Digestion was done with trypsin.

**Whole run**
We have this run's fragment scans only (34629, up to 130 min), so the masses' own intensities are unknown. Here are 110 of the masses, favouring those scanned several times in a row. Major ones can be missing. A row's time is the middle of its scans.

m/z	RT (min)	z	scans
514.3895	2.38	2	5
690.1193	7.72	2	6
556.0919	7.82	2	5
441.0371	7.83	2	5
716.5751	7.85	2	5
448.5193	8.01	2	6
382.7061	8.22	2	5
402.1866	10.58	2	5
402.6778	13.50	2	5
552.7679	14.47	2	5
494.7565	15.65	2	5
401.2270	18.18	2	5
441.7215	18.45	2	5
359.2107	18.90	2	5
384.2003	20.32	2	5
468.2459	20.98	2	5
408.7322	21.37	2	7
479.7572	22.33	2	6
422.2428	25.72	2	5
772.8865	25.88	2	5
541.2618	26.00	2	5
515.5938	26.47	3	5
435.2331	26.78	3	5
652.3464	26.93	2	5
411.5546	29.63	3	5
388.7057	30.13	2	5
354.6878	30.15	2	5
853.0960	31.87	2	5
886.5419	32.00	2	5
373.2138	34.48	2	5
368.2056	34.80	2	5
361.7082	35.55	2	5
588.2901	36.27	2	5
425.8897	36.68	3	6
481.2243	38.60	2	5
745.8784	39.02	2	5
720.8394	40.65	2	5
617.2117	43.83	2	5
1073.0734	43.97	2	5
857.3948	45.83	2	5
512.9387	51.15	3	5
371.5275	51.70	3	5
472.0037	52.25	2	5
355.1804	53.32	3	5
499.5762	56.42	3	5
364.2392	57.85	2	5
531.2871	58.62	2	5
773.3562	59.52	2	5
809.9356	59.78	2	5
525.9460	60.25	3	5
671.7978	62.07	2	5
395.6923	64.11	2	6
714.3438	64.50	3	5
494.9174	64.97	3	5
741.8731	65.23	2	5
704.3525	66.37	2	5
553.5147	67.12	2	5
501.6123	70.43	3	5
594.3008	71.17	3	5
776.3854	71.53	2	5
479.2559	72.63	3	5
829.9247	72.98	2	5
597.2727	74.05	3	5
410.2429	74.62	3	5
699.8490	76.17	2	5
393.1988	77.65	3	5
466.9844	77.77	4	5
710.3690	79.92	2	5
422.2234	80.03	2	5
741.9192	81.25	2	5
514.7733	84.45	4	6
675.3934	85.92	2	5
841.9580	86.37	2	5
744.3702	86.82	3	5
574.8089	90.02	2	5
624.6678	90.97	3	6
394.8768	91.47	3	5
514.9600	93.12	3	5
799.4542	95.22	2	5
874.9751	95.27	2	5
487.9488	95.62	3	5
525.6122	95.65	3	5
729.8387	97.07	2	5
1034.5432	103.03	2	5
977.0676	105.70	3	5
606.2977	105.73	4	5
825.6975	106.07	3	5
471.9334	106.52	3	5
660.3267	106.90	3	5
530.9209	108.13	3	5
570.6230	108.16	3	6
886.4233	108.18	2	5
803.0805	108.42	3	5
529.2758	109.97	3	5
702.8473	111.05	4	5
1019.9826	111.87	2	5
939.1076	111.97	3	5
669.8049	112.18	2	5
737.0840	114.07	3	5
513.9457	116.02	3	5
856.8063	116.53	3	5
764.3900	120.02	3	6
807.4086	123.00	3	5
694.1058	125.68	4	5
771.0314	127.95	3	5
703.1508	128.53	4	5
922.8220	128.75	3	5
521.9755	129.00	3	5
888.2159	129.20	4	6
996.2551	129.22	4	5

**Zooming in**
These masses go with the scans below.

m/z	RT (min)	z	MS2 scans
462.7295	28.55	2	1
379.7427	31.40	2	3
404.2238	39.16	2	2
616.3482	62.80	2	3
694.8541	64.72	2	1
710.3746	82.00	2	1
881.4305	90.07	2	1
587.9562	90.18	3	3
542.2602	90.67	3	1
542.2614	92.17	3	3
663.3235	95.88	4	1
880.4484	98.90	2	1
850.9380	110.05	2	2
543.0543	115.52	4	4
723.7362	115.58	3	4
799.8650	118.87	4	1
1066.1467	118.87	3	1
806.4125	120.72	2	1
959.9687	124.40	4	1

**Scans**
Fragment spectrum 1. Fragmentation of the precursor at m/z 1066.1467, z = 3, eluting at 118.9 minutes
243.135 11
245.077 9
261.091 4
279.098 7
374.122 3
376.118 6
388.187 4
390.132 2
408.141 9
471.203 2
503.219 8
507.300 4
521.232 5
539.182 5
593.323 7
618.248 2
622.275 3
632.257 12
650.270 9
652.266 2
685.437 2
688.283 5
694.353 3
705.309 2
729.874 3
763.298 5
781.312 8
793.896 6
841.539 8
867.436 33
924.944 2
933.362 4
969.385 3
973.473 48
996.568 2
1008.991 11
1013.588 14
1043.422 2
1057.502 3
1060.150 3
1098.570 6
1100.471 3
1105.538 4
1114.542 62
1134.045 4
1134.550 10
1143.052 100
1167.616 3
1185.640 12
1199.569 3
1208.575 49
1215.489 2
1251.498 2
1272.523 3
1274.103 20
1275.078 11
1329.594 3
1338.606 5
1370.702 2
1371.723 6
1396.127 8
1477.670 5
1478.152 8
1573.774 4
Interpreted peaks:
* 685.44 = y6
* 841.54 = y7
* 1013.59 = y9
* 507.30 = y9^2
* 1185.64 = y11
* 593.32 = y11^2
* 694.35 = y13^2
* 729.87 = y14^2
* 793.90 = y16^2
* 867.44 = y17^2
* 924.94 = y18^2
* 973.47 = y19^2
* 1008.99 = y20^2
* 1114.54 = y22^2
* 1143.05 = y23^2
* 1208.58 = y24^2
* 1274.10 = y25^2
* 1338.61 = y26^2
* 1396.13 = y27^2
* 1477.67 = y28^2
* 243.14 = b2
* 521.23 = b4
* 650.27 = b5
* 781.31 = b6
* 1251.50 = b11
* 996.57 = y9-NH3
* 1167.62 = y11-H2O
* 1057.50 = y21-NH3^2
* 1105.54 = y22-H2O^2
* 1134.05 = y23-H2O^2
* 1134.55 = y23-NH3^2
* 1199.57 = y24-H2O^2
* 1329.59 = y26-H2O^2
* 388.19 = b3-H2O
* 503.22 = b4-H2O
* 632.26 = b5-H2O
* 763.30 = b6-H2O
* 622.28 = a5
* 1060.15 = precursor-H2O^3
* 245.08 = int DE
* 261.09 = int EM
* 279.10 = int YD
* 376.12 = int DEM
* 390.13 = int YDE-H2O
* 408.14 = int YDE
* 539.18 = int YDEM
Top hit: ELYDEMMGPNAPDFGAASDGDGDRNLIIGR
Conf.: almost certain, 99%

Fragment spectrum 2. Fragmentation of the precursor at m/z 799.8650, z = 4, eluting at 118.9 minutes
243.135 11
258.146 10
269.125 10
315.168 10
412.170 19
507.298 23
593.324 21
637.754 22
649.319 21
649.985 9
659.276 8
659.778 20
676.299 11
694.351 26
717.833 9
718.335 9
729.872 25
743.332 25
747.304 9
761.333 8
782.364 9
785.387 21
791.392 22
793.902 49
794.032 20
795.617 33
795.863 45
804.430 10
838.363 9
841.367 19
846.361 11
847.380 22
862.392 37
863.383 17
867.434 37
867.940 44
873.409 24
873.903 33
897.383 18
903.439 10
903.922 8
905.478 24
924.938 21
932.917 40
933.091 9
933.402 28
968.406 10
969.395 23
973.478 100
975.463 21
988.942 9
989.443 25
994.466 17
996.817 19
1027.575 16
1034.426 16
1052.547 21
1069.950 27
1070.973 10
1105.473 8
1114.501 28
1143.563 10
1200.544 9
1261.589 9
Same neutral mass as scan 1, in a different charge state and at about the same time. Recurring here: that scan's b2, y9^2, y11^2, y13^2, y14^2, y16^2, y17^2 and y19^2.
Interpreted peaks:
* 507.30 = y9^2
* 593.32 = y11^2
* 694.35 = y13^2
* 729.87 = y14^2
* 793.90 = y16^2
* 867.43 = y17^2
* 973.48 = y19^2
* 649.32 = y19^3
* 243.14 = b2
* 785.39 = y16-NH3^2
* 795.62 = precursor-NH3^4
* 269.13 = int GPN
* 795.86 = precursor-NH3^4 13C
* 867.94 = y17^2 13C
Top hit: ELYDEMMGPNAPDFGAASDGDGDRNLIIGR
Conf.: highly likely, 90%

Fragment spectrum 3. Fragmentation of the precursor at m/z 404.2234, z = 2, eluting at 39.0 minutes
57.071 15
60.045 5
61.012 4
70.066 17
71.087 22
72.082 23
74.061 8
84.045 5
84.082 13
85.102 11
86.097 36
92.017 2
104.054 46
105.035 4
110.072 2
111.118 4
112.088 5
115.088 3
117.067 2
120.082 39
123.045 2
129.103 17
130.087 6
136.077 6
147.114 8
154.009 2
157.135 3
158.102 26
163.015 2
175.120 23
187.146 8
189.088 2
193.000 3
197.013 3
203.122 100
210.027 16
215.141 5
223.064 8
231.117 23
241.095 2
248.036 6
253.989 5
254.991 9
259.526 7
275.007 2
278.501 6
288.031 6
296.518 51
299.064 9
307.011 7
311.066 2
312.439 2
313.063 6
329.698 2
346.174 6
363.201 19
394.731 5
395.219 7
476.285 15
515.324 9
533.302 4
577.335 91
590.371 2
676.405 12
Interpreted peaks:
* 175.12 = y1
* 363.20 = y3
* 476.29 = y4
* 577.34 = y5
* 676.41 = y6
* 231.12 = b2
* 346.17 = y3-NH3
* 329.70 = y6-H2O^2
* 203.12 = a2
* 395.22 = precursor-H2O^2
* 187.15 = int TI-CO
* 189.09 = int ST
* 215.14 = int TI
* 60.05 = imm(S)
* 72.08 = imm(V)
* 74.06 = imm(T)
* 86.10 = imm(L/I)
* 104.05 = imm(M)
* 112.09 = imm(R-NH3)
Top hit: MVTISTR
Conf.: almost certain, 99%

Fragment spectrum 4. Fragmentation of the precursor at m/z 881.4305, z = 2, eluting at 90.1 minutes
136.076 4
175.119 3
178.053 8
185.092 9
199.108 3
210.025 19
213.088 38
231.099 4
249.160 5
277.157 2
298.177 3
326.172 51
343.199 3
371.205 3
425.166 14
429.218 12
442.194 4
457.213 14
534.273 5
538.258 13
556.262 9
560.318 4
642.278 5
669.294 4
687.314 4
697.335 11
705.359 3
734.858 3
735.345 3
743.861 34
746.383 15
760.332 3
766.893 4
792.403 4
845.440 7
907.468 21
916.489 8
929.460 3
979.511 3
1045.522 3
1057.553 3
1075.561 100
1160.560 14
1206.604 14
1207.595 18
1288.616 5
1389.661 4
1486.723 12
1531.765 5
Interpreted peaks:
* 371.21 = y3
* 534.27 = y4
* 697.34 = y5
* 907.47 = y7
* 1075.56 = y9
* 1206.60 = y10
* 1531.77 = y13
* 231.10 = b2
* 556.26 = b5
* 687.31 = b6
* 792.40 = y6-H2O
* 1057.55 = y9-H2O
* 213.09 = b2-H2O
* 425.17 = b4-H2O
* 538.26 = b5-H2O
* 669.29 = b6-H2O
* 199.11 = int TP
* 326.17 = int PDL
* 457.21 = int PDLM
* 705.36 = int PAPIYY
* 136.08 = imm(Y)
Top hit: ETPDLMPAPIYYSHK
Conf.: almost certain, 99%
Another precursor seems to contribute: LYPTQDEAVADLTNGR (2+, m/z 881.93): y1 175.12, b2 277.16, y5 560.32, y7 746.38, y9 916.49, y11 1160.56, y12 1288.62, y13 1389.66, y14 1486.72

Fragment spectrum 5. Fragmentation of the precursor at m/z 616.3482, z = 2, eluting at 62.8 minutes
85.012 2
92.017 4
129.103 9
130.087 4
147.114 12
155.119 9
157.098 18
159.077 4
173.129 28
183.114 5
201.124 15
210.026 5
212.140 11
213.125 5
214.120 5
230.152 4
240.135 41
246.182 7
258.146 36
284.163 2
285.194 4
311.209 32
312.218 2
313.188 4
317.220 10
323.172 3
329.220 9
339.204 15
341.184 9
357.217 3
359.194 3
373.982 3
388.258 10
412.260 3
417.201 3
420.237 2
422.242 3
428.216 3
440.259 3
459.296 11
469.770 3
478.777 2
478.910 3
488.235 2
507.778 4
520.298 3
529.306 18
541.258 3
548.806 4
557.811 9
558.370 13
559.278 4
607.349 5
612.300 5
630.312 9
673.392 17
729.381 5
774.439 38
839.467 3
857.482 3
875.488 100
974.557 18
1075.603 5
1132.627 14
Interpreted peaks:
* 147.11 = y1
* 246.18 = y2
* 317.22 = y3
* 388.26 = y4
* 459.30 = y5
* 558.37 = y6
* 673.39 = y7
* 774.44 = y8
* 875.49 = y9
* 974.56 = y10
* 1075.60 = y11
* 1132.63 = y12
* 157.10 = b2
* 258.15 = b3
* 357.22 = b4
* 130.09 = y1-NH3
* 857.48 = y9-H2O
* 478.78 = y10-H2O^2
* 529.31 = y11-H2O^2
* 557.81 = y12-H2O^2
* 240.14 = b3-H2O
* 339.20 = b4-H2O
* 129.10 = a2
* 230.15 = a3
* 329.22 = a4
* 607.35 = precursor-H2O^2
* 159.08 = int GT
* 173.13 = int TV-CO
* 183.11 = int TV-H2O
* 201.12 = int TV
* 214.12 = int AAA
* 313.19 = int VAAA
* 359.19 = int GTVT
* 417.20 = int VTTD
Top hit: VGTVTTDVAAAVK
Conf.: almost certain, 99%

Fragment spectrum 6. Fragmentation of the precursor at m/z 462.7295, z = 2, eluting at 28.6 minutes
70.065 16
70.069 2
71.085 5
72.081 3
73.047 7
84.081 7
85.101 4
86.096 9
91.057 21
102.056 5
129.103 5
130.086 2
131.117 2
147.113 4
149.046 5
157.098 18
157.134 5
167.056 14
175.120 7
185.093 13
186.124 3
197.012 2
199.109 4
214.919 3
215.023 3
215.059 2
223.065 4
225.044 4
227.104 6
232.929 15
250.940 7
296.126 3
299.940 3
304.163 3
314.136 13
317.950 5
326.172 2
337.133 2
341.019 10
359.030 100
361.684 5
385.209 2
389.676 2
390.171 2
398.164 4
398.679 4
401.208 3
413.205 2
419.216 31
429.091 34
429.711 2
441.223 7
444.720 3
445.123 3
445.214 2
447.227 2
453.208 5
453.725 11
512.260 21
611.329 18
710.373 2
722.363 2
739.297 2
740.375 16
Interpreted peaks:
* 175.12 = y1
* 304.16 = y2
* 441.22 = y3
* 512.26 = y4
* 611.33 = y5
* 740.38 = y6
* 419.22 = y7^2
* 185.09 = b2
* 314.14 = b3
* 413.21 = b4
* 722.36 = y6-H2O
* 361.68 = y6-H2O^2
* 296.13 = b3-H2O
* 157.10 = a2
* 385.21 = a4
* 453.73 = precursor-H2O^2
* 326.17 = int PEV
* 70.07 = imm(P)
* 72.08 = imm(V)
* 102.06 = imm(E)
Top hit: SPEVAHER
Conf.: almost certain, 99%

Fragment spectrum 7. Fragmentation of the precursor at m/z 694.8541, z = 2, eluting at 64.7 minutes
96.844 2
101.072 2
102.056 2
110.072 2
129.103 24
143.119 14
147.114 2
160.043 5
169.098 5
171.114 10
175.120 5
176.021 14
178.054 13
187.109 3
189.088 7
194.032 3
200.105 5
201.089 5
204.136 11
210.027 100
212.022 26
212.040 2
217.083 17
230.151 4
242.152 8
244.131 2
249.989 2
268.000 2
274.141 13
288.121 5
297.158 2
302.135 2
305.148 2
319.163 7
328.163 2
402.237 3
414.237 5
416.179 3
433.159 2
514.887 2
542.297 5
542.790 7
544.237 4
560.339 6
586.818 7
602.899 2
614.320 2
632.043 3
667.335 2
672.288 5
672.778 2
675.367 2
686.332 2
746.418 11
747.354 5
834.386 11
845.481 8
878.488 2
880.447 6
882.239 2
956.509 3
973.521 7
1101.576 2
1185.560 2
Interpreted peaks:
* 147.11 = y1
* 204.14 = y2
* 319.16 = y3
* 560.34 = y5
* 675.37 = y6
* 746.42 = y7
* 845.48 = y8
* 973.52 = y9
* 1101.58 = y10
* 586.82 = y11^2
* 217.08 = b2
* 288.12 = b3
* 416.18 = b4
* 544.24 = b5
* 1185.56 = b11
* 129.10 = y1-H2O
* 187.11 = y2-NH3
* 302.14 = y3-NH3
* 414.24 = y4-H2O
* 956.51 = y9-NH3
* 542.30 = y10-H2O^2
* 542.79 = y10-NH3^2
* 189.09 = a2
* 686.33 = precursor-NH3^2
* 328.16 = int AQQ
* 101.07 = imm(Q)
* 102.06 = imm(E)
Top hit: SEAQQVADKLDGK
Conf.: almost certain, 99%

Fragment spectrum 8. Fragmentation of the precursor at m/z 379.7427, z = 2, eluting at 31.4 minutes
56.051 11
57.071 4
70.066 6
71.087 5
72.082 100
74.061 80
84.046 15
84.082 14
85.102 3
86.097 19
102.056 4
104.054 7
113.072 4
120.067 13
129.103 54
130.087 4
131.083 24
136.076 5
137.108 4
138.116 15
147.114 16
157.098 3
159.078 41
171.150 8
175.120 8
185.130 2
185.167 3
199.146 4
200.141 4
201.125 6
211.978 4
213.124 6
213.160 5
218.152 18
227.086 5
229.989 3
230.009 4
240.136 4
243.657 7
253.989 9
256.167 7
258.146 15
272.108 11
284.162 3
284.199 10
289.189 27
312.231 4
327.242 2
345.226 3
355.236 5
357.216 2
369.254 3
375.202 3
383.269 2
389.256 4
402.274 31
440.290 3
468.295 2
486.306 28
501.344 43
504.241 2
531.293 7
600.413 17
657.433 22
Interpreted peaks:
* 147.11 = y1
* 218.15 = y2
* 289.19 = y3
* 402.27 = y4
* 501.34 = y5
* 600.41 = y6
* 657.43 = y7
* 159.08 = b2
* 258.15 = b3
* 357.22 = b4
* 129.10 = y1-H2O
* 130.09 = y1-NH3
* 200.14 = y2-H2O
* 201.13 = y2-NH3
* 240.14 = b3-H2O
* 74.06 = a1
* 131.08 = a2
* 157.10 = int GV
* 171.15 = int VV-CO
* 185.13 = int LA
* 185.17 = int VL-CO
* 199.15 = int VV
* 213.16 = int VL
* 256.17 = int GVV
* 284.20 = int VLA
* 312.23 = int VVL
* 355.24 = int VLAA
* 369.25 = int GVVL
* 383.27 = int VVLA
* 72.08 = imm(V)
* 84.08 = imm(K-NH3)
* 86.10 = imm(L/I)
Top hit: TGVVLAAK
Conf.: almost certain, 99%

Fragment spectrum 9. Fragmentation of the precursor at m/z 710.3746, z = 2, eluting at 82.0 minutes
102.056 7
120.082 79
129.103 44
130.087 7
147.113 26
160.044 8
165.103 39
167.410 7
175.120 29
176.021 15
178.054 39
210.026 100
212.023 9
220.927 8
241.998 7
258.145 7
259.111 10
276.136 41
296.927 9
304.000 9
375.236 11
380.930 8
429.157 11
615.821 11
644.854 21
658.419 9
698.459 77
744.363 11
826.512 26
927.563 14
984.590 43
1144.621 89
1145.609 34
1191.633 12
Interpreted peaks:
* 175.12 = y1
* 375.24 = y3
* 698.46 = y6
* 826.51 = y7
* 927.56 = y8
* 984.59 = y9
* 1144.62 = y10
* 276.14 = b2
* 259.11 = b2-NH3
* 120.08 = imm(F)
Top hit: FQC(+57.02)GTQPILSLR
Conf.: almost certain, 99%

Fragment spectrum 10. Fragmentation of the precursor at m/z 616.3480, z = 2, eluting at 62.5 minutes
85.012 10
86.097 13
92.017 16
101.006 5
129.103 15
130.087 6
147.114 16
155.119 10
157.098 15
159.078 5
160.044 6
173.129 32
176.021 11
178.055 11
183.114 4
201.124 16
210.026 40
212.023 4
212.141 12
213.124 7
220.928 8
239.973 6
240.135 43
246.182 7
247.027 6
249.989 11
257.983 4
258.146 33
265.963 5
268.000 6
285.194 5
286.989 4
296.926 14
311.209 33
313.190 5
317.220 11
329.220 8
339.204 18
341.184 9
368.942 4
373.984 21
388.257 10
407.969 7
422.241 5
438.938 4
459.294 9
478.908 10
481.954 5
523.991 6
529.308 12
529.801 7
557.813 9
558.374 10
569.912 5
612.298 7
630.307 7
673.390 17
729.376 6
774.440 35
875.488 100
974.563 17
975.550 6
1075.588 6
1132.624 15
The same precursor as scan 5 and at about the same time. Shared peaks include that scan's y3, y4, y5, y7, y8, y9, y10 and y12.
Interpreted peaks:
* 147.11 = y1
* 246.18 = y2
* 317.22 = y3
* 388.26 = y4
* 459.29 = y5
* 673.39 = y7
* 774.44 = y8
* 875.49 = y9
* 974.56 = y10
* 1132.62 = y12
* 157.10 = b2
* 258.15 = b3
* 130.09 = y1-NH3
* 557.81 = y12-H2O^2
* 240.14 = b3-H2O
* 339.20 = b4-H2O
* 129.10 = a2
* 159.08 = int GT
* 173.13 = int TV-CO
* 183.11 = int TV-H2O
* 201.12 = int TV
* 313.19 = int VAAA
Top hit: VGTVTTDVAAAVK
Conf.: almost certain, 99%

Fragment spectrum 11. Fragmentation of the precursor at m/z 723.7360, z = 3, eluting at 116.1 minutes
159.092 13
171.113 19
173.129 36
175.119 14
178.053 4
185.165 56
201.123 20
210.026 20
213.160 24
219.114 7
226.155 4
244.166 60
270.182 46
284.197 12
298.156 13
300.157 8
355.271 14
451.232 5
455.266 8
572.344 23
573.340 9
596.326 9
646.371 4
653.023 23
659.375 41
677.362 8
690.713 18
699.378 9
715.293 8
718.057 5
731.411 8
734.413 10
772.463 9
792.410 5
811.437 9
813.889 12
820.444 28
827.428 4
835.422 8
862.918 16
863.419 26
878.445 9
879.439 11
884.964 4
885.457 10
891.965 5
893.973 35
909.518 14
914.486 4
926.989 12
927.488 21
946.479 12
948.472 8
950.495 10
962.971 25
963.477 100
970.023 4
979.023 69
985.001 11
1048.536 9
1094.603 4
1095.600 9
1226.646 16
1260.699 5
Interpreted peaks:
* 572.34 = y6
* 659.38 = y7
* 772.46 = y8
* 909.52 = y9
* 455.27 = y9^2
* 1226.65 = y12
* 734.41 = y14^2
* 820.44 = y16^2
* 893.97 = y17^2
* 979.02 = y19^2
* 653.02 = y19^3
* 690.71 = y20^3
* 213.16 = b2
* 270.18 = b3
* 573.34 = b11^2
* 1260.70 = b12
* 699.38 = b13^2
* 811.44 = y16-H2O^2
* 884.96 = y17-H2O^2
* 885.46 = y17-NH3^2
* 970.02 = y19-H2O^2
* 185.17 = a2
* 718.06 = precursor-NH3^3
* 171.11 = int LG
* 173.13 = int IS-CO
* 201.12 = int IS
* 284.20 = int LGL
Top hit: VLGLFGDKITTDHISPAGSIK
Conf.: almost certain, 99%

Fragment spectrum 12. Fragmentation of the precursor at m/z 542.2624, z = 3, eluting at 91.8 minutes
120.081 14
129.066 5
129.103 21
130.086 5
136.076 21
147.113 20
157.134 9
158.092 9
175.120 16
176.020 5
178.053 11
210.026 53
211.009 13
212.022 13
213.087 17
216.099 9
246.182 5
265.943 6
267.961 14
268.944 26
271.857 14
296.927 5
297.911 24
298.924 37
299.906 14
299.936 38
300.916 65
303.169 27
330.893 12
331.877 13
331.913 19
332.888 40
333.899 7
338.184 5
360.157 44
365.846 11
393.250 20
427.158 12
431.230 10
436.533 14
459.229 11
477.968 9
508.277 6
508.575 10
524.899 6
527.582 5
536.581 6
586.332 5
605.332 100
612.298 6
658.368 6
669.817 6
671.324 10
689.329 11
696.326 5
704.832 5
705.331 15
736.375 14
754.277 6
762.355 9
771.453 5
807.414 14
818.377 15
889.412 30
Interpreted peaks:
* 147.11 = y1
* 246.18 = y2
* 393.25 = y3
* 508.28 = y4
* 605.33 = y5
* 303.17 = y5^2
* 736.38 = y6
* 807.41 = y7
* 338.18 = b3
* 689.33 = b6
* 818.38 = b7
* 889.41 = b8
* 129.10 = y1-H2O
* 130.09 = y1-NH3
* 671.32 = b6-H2O
* 536.58 = precursor-NH3^3
* 360.16 = int PDF
* 459.23 = int PDFV
* 120.08 = imm(F)
* 136.08 = imm(Y)
Top hit: LSHSYTEAMPDFVK
Conf.: almost certain, 99%

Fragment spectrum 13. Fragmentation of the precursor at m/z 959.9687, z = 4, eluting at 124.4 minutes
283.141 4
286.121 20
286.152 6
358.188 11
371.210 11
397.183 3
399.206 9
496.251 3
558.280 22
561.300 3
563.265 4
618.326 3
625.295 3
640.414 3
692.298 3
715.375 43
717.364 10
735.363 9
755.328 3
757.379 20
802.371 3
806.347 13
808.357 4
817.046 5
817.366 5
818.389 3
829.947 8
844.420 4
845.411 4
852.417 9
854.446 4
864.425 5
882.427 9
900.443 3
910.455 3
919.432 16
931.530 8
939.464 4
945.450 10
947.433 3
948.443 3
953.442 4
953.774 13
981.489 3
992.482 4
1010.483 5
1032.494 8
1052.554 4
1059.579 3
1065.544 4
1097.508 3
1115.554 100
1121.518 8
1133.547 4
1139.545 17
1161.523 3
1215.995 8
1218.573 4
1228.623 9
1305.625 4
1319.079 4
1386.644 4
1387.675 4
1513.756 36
Interpreted peaks:
* 563.27 = y4
* 692.30 = y5
* 806.35 = y6
* 919.43 = y7
* 1115.55 = y9
* 558.28 = y9^2
* 1228.62 = y10
* 1513.76 = y13
* 757.38 = y13^2
* 735.36 = b8
* 882.43 = b9
* 939.46 = b10
* 1010.48 = b11
* 1139.55 = b12
* 717.36 = b8-H2O
* 864.43 = b9-H2O
* 992.48 = b11-H2O
* 1121.52 = b12-H2O
* 1218.57 = b13-H2O
* 854.45 = a9
* 283.14 = int PNA
* 286.12 = int MPG
* 397.18 = int PNAN
* 399.21 = int PGML
* 496.25 = int PNANV
Top hit: LFSGASTAFGAEPNANVSLVDAAMPGMLPVINEEC(+57.02)VR picked at isotope +2
Conf.: about even, 55%
Runners-up: LFSGASTAFGAEPN(+0.98)ANVSLVDAAMPGMLPVINEEC(+57.02)VR picked at isotope +1 (less likely, 15%); LFSGASTAFGAEPNAN(+0.98)VSLVDAAMPGMLPVINEEC(+57.02)VR picked at isotope +1 (less likely, 15%)
The 1 Da shift has two readings: isotope or deamidation.

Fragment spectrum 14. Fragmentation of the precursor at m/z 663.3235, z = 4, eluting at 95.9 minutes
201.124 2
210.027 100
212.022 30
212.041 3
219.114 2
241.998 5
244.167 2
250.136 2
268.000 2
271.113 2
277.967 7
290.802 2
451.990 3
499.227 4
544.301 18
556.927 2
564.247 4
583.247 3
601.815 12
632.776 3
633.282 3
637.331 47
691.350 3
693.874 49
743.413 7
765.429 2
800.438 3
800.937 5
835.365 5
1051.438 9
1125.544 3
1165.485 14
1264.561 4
Interpreted peaks:
* 544.30 = y10^2
* 601.82 = y11^2
* 637.33 = y12^2
* 693.87 = y13^2
* 743.41 = y14^2
* 800.44 = y15^2
* 219.11 = b2
* 835.37 = b7
* 1051.44 = b9
* 1165.49 = b10
* 583.25 = b10^2
* 1264.56 = b11
* 632.78 = b11^2
* 633.28 = b11^2 13C
* 800.94 = y15^2 13C
Top hit: AFTREDDSENVIADIGERPVSSSR
Conf.: highly likely, 90%

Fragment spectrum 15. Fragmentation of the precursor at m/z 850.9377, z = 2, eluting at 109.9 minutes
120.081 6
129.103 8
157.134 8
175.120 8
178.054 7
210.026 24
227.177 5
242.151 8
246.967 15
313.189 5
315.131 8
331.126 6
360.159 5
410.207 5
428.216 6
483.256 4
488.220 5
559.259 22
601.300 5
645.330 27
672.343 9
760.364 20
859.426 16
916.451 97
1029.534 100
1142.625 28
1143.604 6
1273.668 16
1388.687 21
Interpreted peaks:
* 175.12 = y1
* 645.33 = y5
* 760.36 = y6
* 859.43 = y7
* 916.45 = y8
* 1029.53 = y9
* 1142.63 = y10
* 1273.67 = y11
* 1388.69 = y12
* 242.15 = b3
* 313.19 = b4
* 428.22 = b5
* 559.26 = b6
* 672.34 = b7
* 410.21 = b5-H2O
* 157.13 = a2
* 227.18 = int II
* 315.13 = int AGAD
* 360.16 = int DMI
Top hit: LAGADMIIGVDLNNER
Conf.: almost certain, 99%

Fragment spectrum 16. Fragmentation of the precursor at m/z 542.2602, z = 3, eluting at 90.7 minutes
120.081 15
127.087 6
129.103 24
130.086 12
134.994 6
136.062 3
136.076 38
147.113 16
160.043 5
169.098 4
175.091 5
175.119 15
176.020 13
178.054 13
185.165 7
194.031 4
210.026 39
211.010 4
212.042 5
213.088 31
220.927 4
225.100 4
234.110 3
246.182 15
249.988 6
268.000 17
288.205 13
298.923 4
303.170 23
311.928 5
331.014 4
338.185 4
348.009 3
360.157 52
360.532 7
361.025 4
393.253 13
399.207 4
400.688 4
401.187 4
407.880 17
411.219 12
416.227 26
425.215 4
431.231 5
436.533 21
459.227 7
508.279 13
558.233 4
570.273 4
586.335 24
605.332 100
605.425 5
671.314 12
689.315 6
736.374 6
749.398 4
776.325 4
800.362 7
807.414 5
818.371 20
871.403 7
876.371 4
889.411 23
Same precursor as scan 12. Shared peaks include scan 12's y1, y2, y3, y4, y5, y5^2, y6 and y7.
Interpreted peaks:
* 147.11 = y1
* 246.18 = y2
* 393.25 = y3
* 508.28 = y4
* 605.33 = y5
* 303.17 = y5^2
* 736.37 = y6
* 807.41 = y7
* 338.19 = b3
* 425.22 = b4
* 818.37 = b7
* 889.41 = b8
* 129.10 = y1-H2O
* 130.09 = y1-NH3
* 570.27 = b5-H2O
* 671.31 = b6-H2O
* 800.36 = b7-H2O
* 400.69 = b7-H2O^2
* 871.40 = b8-H2O
* 213.09 = int PD
* 225.10 = int SH
* 360.16 = int PDF
* 459.23 = int PDFV
* 120.08 = imm(F)
* 136.08 = imm(Y)
* 401.19 = b7-H2O^2 13C
Top hit: LSHSYTEAMPDFVK
Conf.: almost certain, 99%

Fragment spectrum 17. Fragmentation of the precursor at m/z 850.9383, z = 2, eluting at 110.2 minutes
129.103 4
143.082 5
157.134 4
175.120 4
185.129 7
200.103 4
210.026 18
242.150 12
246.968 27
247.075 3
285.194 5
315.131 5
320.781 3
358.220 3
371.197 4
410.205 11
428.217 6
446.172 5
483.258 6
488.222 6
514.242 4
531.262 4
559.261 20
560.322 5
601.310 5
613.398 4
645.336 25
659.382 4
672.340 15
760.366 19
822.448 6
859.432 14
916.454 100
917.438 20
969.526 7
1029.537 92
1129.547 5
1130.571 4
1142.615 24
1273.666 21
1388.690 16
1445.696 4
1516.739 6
Same precursor as scan 15 and at about the same time. Shared peaks include scan 15's y5, y6, y7, y8, y9, y10, y11 and y12.
Interpreted peaks:
* 175.12 = y1
* 645.34 = y5
* 760.37 = y6
* 859.43 = y7
* 916.45 = y8
* 1029.54 = y9
* 1142.62 = y10
* 1273.67 = y11
* 1388.69 = y12
* 1516.74 = y14
* 185.13 = b2
* 242.15 = b3
* 428.22 = b5
* 559.26 = b6
* 672.34 = b7
* 514.24 = y4-H2O
* 410.21 = b5-H2O
* 157.13 = a2
* 531.26 = a6
* 200.10 = int AGA
* 247.08 = int DM
* 315.13 = int AGAD
* 358.22 = int MII
Top hit: LAGADMIIGVDLNNER
Conf.: almost certain, 99%

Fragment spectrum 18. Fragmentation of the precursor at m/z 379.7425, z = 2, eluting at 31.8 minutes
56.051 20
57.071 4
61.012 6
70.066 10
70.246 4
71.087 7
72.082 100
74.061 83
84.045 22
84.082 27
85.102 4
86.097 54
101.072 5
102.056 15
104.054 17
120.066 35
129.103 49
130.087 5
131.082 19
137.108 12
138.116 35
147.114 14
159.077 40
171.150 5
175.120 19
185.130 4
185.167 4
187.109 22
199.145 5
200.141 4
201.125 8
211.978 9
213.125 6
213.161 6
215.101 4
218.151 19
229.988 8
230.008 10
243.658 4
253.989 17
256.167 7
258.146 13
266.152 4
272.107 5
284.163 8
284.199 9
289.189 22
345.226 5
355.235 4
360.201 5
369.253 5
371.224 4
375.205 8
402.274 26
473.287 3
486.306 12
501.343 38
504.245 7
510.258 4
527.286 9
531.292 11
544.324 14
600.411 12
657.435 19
Same precursor as scan 8 and at about the same time. Shared peaks include that scan's b3, y1, y2, y3, y4, y5, y6 and y7.
Interpreted peaks:
* 147.11 = y1
* 218.15 = y2
* 289.19 = y3
* 402.27 = y4
* 501.34 = y5
* 600.41 = y6
* 657.44 = y7
* 159.08 = b2
* 258.15 = b3
* 129.10 = y1-H2O
* 130.09 = y1-NH3
* 200.14 = y2-H2O
* 201.13 = y2-NH3
* 74.06 = a1
* 131.08 = a2
* 171.15 = int VV-CO
* 185.13 = int LA
* 185.17 = int VL-CO
* 199.15 = int VV
* 213.16 = int VL
* 256.17 = int GVV
* 284.20 = int VLA
* 355.24 = int VLAA
* 369.25 = int GVVL
* 72.08 = imm(V)
* 84.08 = imm(K-NH3)
* 86.10 = imm(L/I)
Top hit: TGVVLAAK
Conf.: almost certain, 99%

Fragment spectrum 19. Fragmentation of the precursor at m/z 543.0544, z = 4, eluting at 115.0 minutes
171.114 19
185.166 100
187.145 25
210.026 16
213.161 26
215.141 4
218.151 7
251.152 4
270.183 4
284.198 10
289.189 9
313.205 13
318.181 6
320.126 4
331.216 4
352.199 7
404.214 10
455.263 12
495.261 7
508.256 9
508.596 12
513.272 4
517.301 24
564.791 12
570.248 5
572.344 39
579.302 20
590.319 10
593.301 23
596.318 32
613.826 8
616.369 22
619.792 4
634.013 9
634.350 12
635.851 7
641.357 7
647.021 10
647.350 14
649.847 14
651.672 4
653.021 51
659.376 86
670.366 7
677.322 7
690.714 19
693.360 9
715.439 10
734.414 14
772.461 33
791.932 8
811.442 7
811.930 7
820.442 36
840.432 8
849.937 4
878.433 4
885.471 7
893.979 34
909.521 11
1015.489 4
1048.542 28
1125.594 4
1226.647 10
Same neutral mass as scan 11, in a different charge state. Recurring here: that scan's y9, y9^2, y12, y14^2, y16^2, y17^2, y19^3 and y20^3.
Interpreted peaks:
* 572.34 = y6
* 659.38 = y7
* 772.46 = y8
* 909.52 = y9
* 455.26 = y9^2
* 1125.59 = y11
* 1226.65 = y12
* 613.83 = y12^2
* 670.37 = y13^2
* 734.41 = y14^2
* 791.93 = y15^2
* 820.44 = y16^2
* 893.98 = y17^2
* 596.32 = y17^3
* 634.01 = y18^3
* 653.02 = y19^3
* 690.71 = y20^3
* 213.16 = b2
* 270.18 = b3
* 811.44 = y16-H2O^2
* 811.93 = y16-NH3^2
* 885.47 = y17-NH3^2
* 185.17 = a2
* 171.11 = int LG
* 251.15 = int HI
* 284.20 = int LGL
* 318.18 = int GLF
* 320.13 = int FGD
* 634.35 = y18^3 13C
Top hit: VLGLFGDKITTDHISPAGSIK
Conf.: almost certain, 99%
Another precursor seems to contribute: TLHTDEGAHFDKVVVLDAAK (4+, m/z 542.29): b2 215.14, y2 218.15, y3 289.19, b3 352.20, y4 404.21, y5 517.30, y6 616.37, y7 715.44

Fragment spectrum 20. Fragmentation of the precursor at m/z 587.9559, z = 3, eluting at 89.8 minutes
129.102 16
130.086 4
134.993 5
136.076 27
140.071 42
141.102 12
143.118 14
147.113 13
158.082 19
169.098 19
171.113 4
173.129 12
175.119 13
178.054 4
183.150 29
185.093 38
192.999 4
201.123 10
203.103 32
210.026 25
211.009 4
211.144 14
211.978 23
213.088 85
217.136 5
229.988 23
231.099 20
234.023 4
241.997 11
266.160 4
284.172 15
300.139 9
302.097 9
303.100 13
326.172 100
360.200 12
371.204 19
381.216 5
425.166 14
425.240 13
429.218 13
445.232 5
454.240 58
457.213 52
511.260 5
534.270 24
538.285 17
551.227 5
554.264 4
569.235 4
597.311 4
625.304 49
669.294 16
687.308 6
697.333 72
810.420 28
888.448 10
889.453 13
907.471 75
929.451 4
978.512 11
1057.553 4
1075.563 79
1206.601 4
Same neutral mass as scan 4, at another charge and at about the same time. Recurring here: that scan's b2, b6, y3, y4, y5, y7, y9 and y10.
Interpreted peaks:
* 147.11 = y1
* 284.17 = y2
* 371.20 = y3
* 534.27 = y4
* 697.33 = y5
* 810.42 = y6
* 907.47 = y7
* 454.24 = y7^2
* 978.51 = y8
* 1075.56 = y9
* 538.29 = y9^2
* 1206.60 = y10
* 511.26 = y13^3
* 231.10 = b2
* 687.31 = b6
* 129.10 = y1-H2O
* 130.09 = y1-NH3
* 266.16 = y2-H2O
* 889.45 = y7-H2O
* 445.23 = y7-H2O^2
* 1057.55 = y9-H2O
* 213.09 = b2-H2O
* 425.17 = b4-H2O
* 669.29 = b6-H2O
* 203.10 = a2
* 141.10 = int PA-CO
* 169.10 = int PA
* 183.15 = int PI-CO
* 211.14 = int PI
* 300.14 = int MPA
* 326.17 = int PDL
* 457.21 = int PDLM
* 551.23 = int YYSH
* 554.26 = int PDLMP
* 625.30 = int PDLMPA
* 136.08 = imm(Y)
Top hit: ETPDLMPAPIYYSHK
Conf.: almost certain, 99%

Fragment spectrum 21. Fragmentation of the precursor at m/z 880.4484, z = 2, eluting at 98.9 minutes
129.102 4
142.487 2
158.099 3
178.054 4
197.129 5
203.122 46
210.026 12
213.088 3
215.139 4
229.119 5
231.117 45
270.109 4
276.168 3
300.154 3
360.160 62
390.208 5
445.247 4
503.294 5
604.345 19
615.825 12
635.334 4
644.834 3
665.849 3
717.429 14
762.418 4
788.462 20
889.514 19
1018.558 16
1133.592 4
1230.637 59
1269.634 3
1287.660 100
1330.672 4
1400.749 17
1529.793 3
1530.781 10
Interpreted peaks:
* 276.17 = y2
* 390.21 = y3
* 503.29 = y4
* 604.35 = y5
* 717.43 = y6
* 788.46 = y7
* 889.51 = y8
* 1018.56 = y9
* 1133.59 = y10
* 1230.64 = y11
* 615.83 = y11^2
* 1287.66 = y12
* 1400.75 = y13
* 1529.79 = y14
* 231.12 = b2
* 360.16 = b3
* 1269.63 = y12-H2O
* 635.33 = y12-H2O^2
* 203.12 = a2
* 197.13 = int LT-H2O
* 213.09 = int PD
* 215.14 = int LT
* 229.12 = int VE
* 270.11 = int GPD
* 300.15 = int EIG
Top hit: MVEIGPDETALTLNTR
Conf.: almost certain, 99%

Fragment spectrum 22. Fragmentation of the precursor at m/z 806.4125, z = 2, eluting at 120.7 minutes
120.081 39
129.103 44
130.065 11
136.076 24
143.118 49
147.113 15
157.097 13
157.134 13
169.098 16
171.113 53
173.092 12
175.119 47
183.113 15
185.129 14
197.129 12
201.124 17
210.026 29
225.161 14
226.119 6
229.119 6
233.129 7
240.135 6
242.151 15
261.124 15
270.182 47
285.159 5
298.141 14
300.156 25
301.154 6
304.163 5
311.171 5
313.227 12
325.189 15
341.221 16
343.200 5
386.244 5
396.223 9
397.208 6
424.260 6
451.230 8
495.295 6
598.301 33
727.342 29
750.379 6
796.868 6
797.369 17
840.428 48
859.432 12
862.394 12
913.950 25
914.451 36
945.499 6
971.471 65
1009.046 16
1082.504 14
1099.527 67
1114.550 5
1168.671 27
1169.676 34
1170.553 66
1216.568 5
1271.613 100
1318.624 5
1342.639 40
Interpreted peaks:
* 175.12 = y1
* 304.16 = y2
* 451.23 = y3
* 598.30 = y4
* 727.34 = y5
* 840.43 = y6
* 971.47 = y7
* 1099.53 = y8
* 1170.55 = y9
* 1271.61 = y10
* 1342.64 = y11
* 157.10 = b2
* 270.18 = b3
* 341.22 = b4
* 1082.50 = y8-NH3
* 424.26 = b5-H2O
* 495.30 = b6-H2O
* 129.10 = a2
* 313.23 = a4
* 143.12 = int GL-CO
* 157.13 = int LA-CO
* 171.11 = int GL
* 173.09 = int AT
* 185.13 = int LA
* 242.15 = int GLA
* 343.20 = int GLAT
* 120.08 = imm(F)
Top hit: VGLATAQMLEFFER
Conf.: almost certain, 99%

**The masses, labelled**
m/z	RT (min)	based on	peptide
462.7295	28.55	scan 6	SPEVAHER
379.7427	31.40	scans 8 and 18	TGVVLAAK
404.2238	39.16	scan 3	MVTISTR
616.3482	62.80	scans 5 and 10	VGTVTTDVAAAVK
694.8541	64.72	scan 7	SEAQQVADKLDGK
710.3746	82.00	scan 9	FQC(+57.02)GTQPILSLR
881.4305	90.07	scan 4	ETPDLMPAPIYYSHK
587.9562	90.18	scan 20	ETPDLMPAPIYYSHK
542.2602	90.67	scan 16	LSHSYTEAMPDFVK
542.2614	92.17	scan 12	LSHSYTEAMPDFVK
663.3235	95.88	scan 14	AFTREDDSENVIADIGERPVSSSR
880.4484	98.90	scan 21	MVEIGPDETALTLNTR
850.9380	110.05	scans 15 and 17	LAGADMIIGVDLNNER
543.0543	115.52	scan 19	VLGLFGDKITTDHISPAGSIK
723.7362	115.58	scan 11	VLGLFGDKITTDHISPAGSIK
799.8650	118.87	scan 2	ELYDEMMGPNAPDFGAASDGDGDRNLIIGR
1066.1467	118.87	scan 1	ELYDEMMGPNAPDFGAASDGDGDRNLIIGR
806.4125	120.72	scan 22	VGLATAQMLEFFER
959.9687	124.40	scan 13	LFSGASTAFGAEPNANVSLVDAAMPGMLPVINEEC(+57.02)VR picked at isotope +2 (uncertain)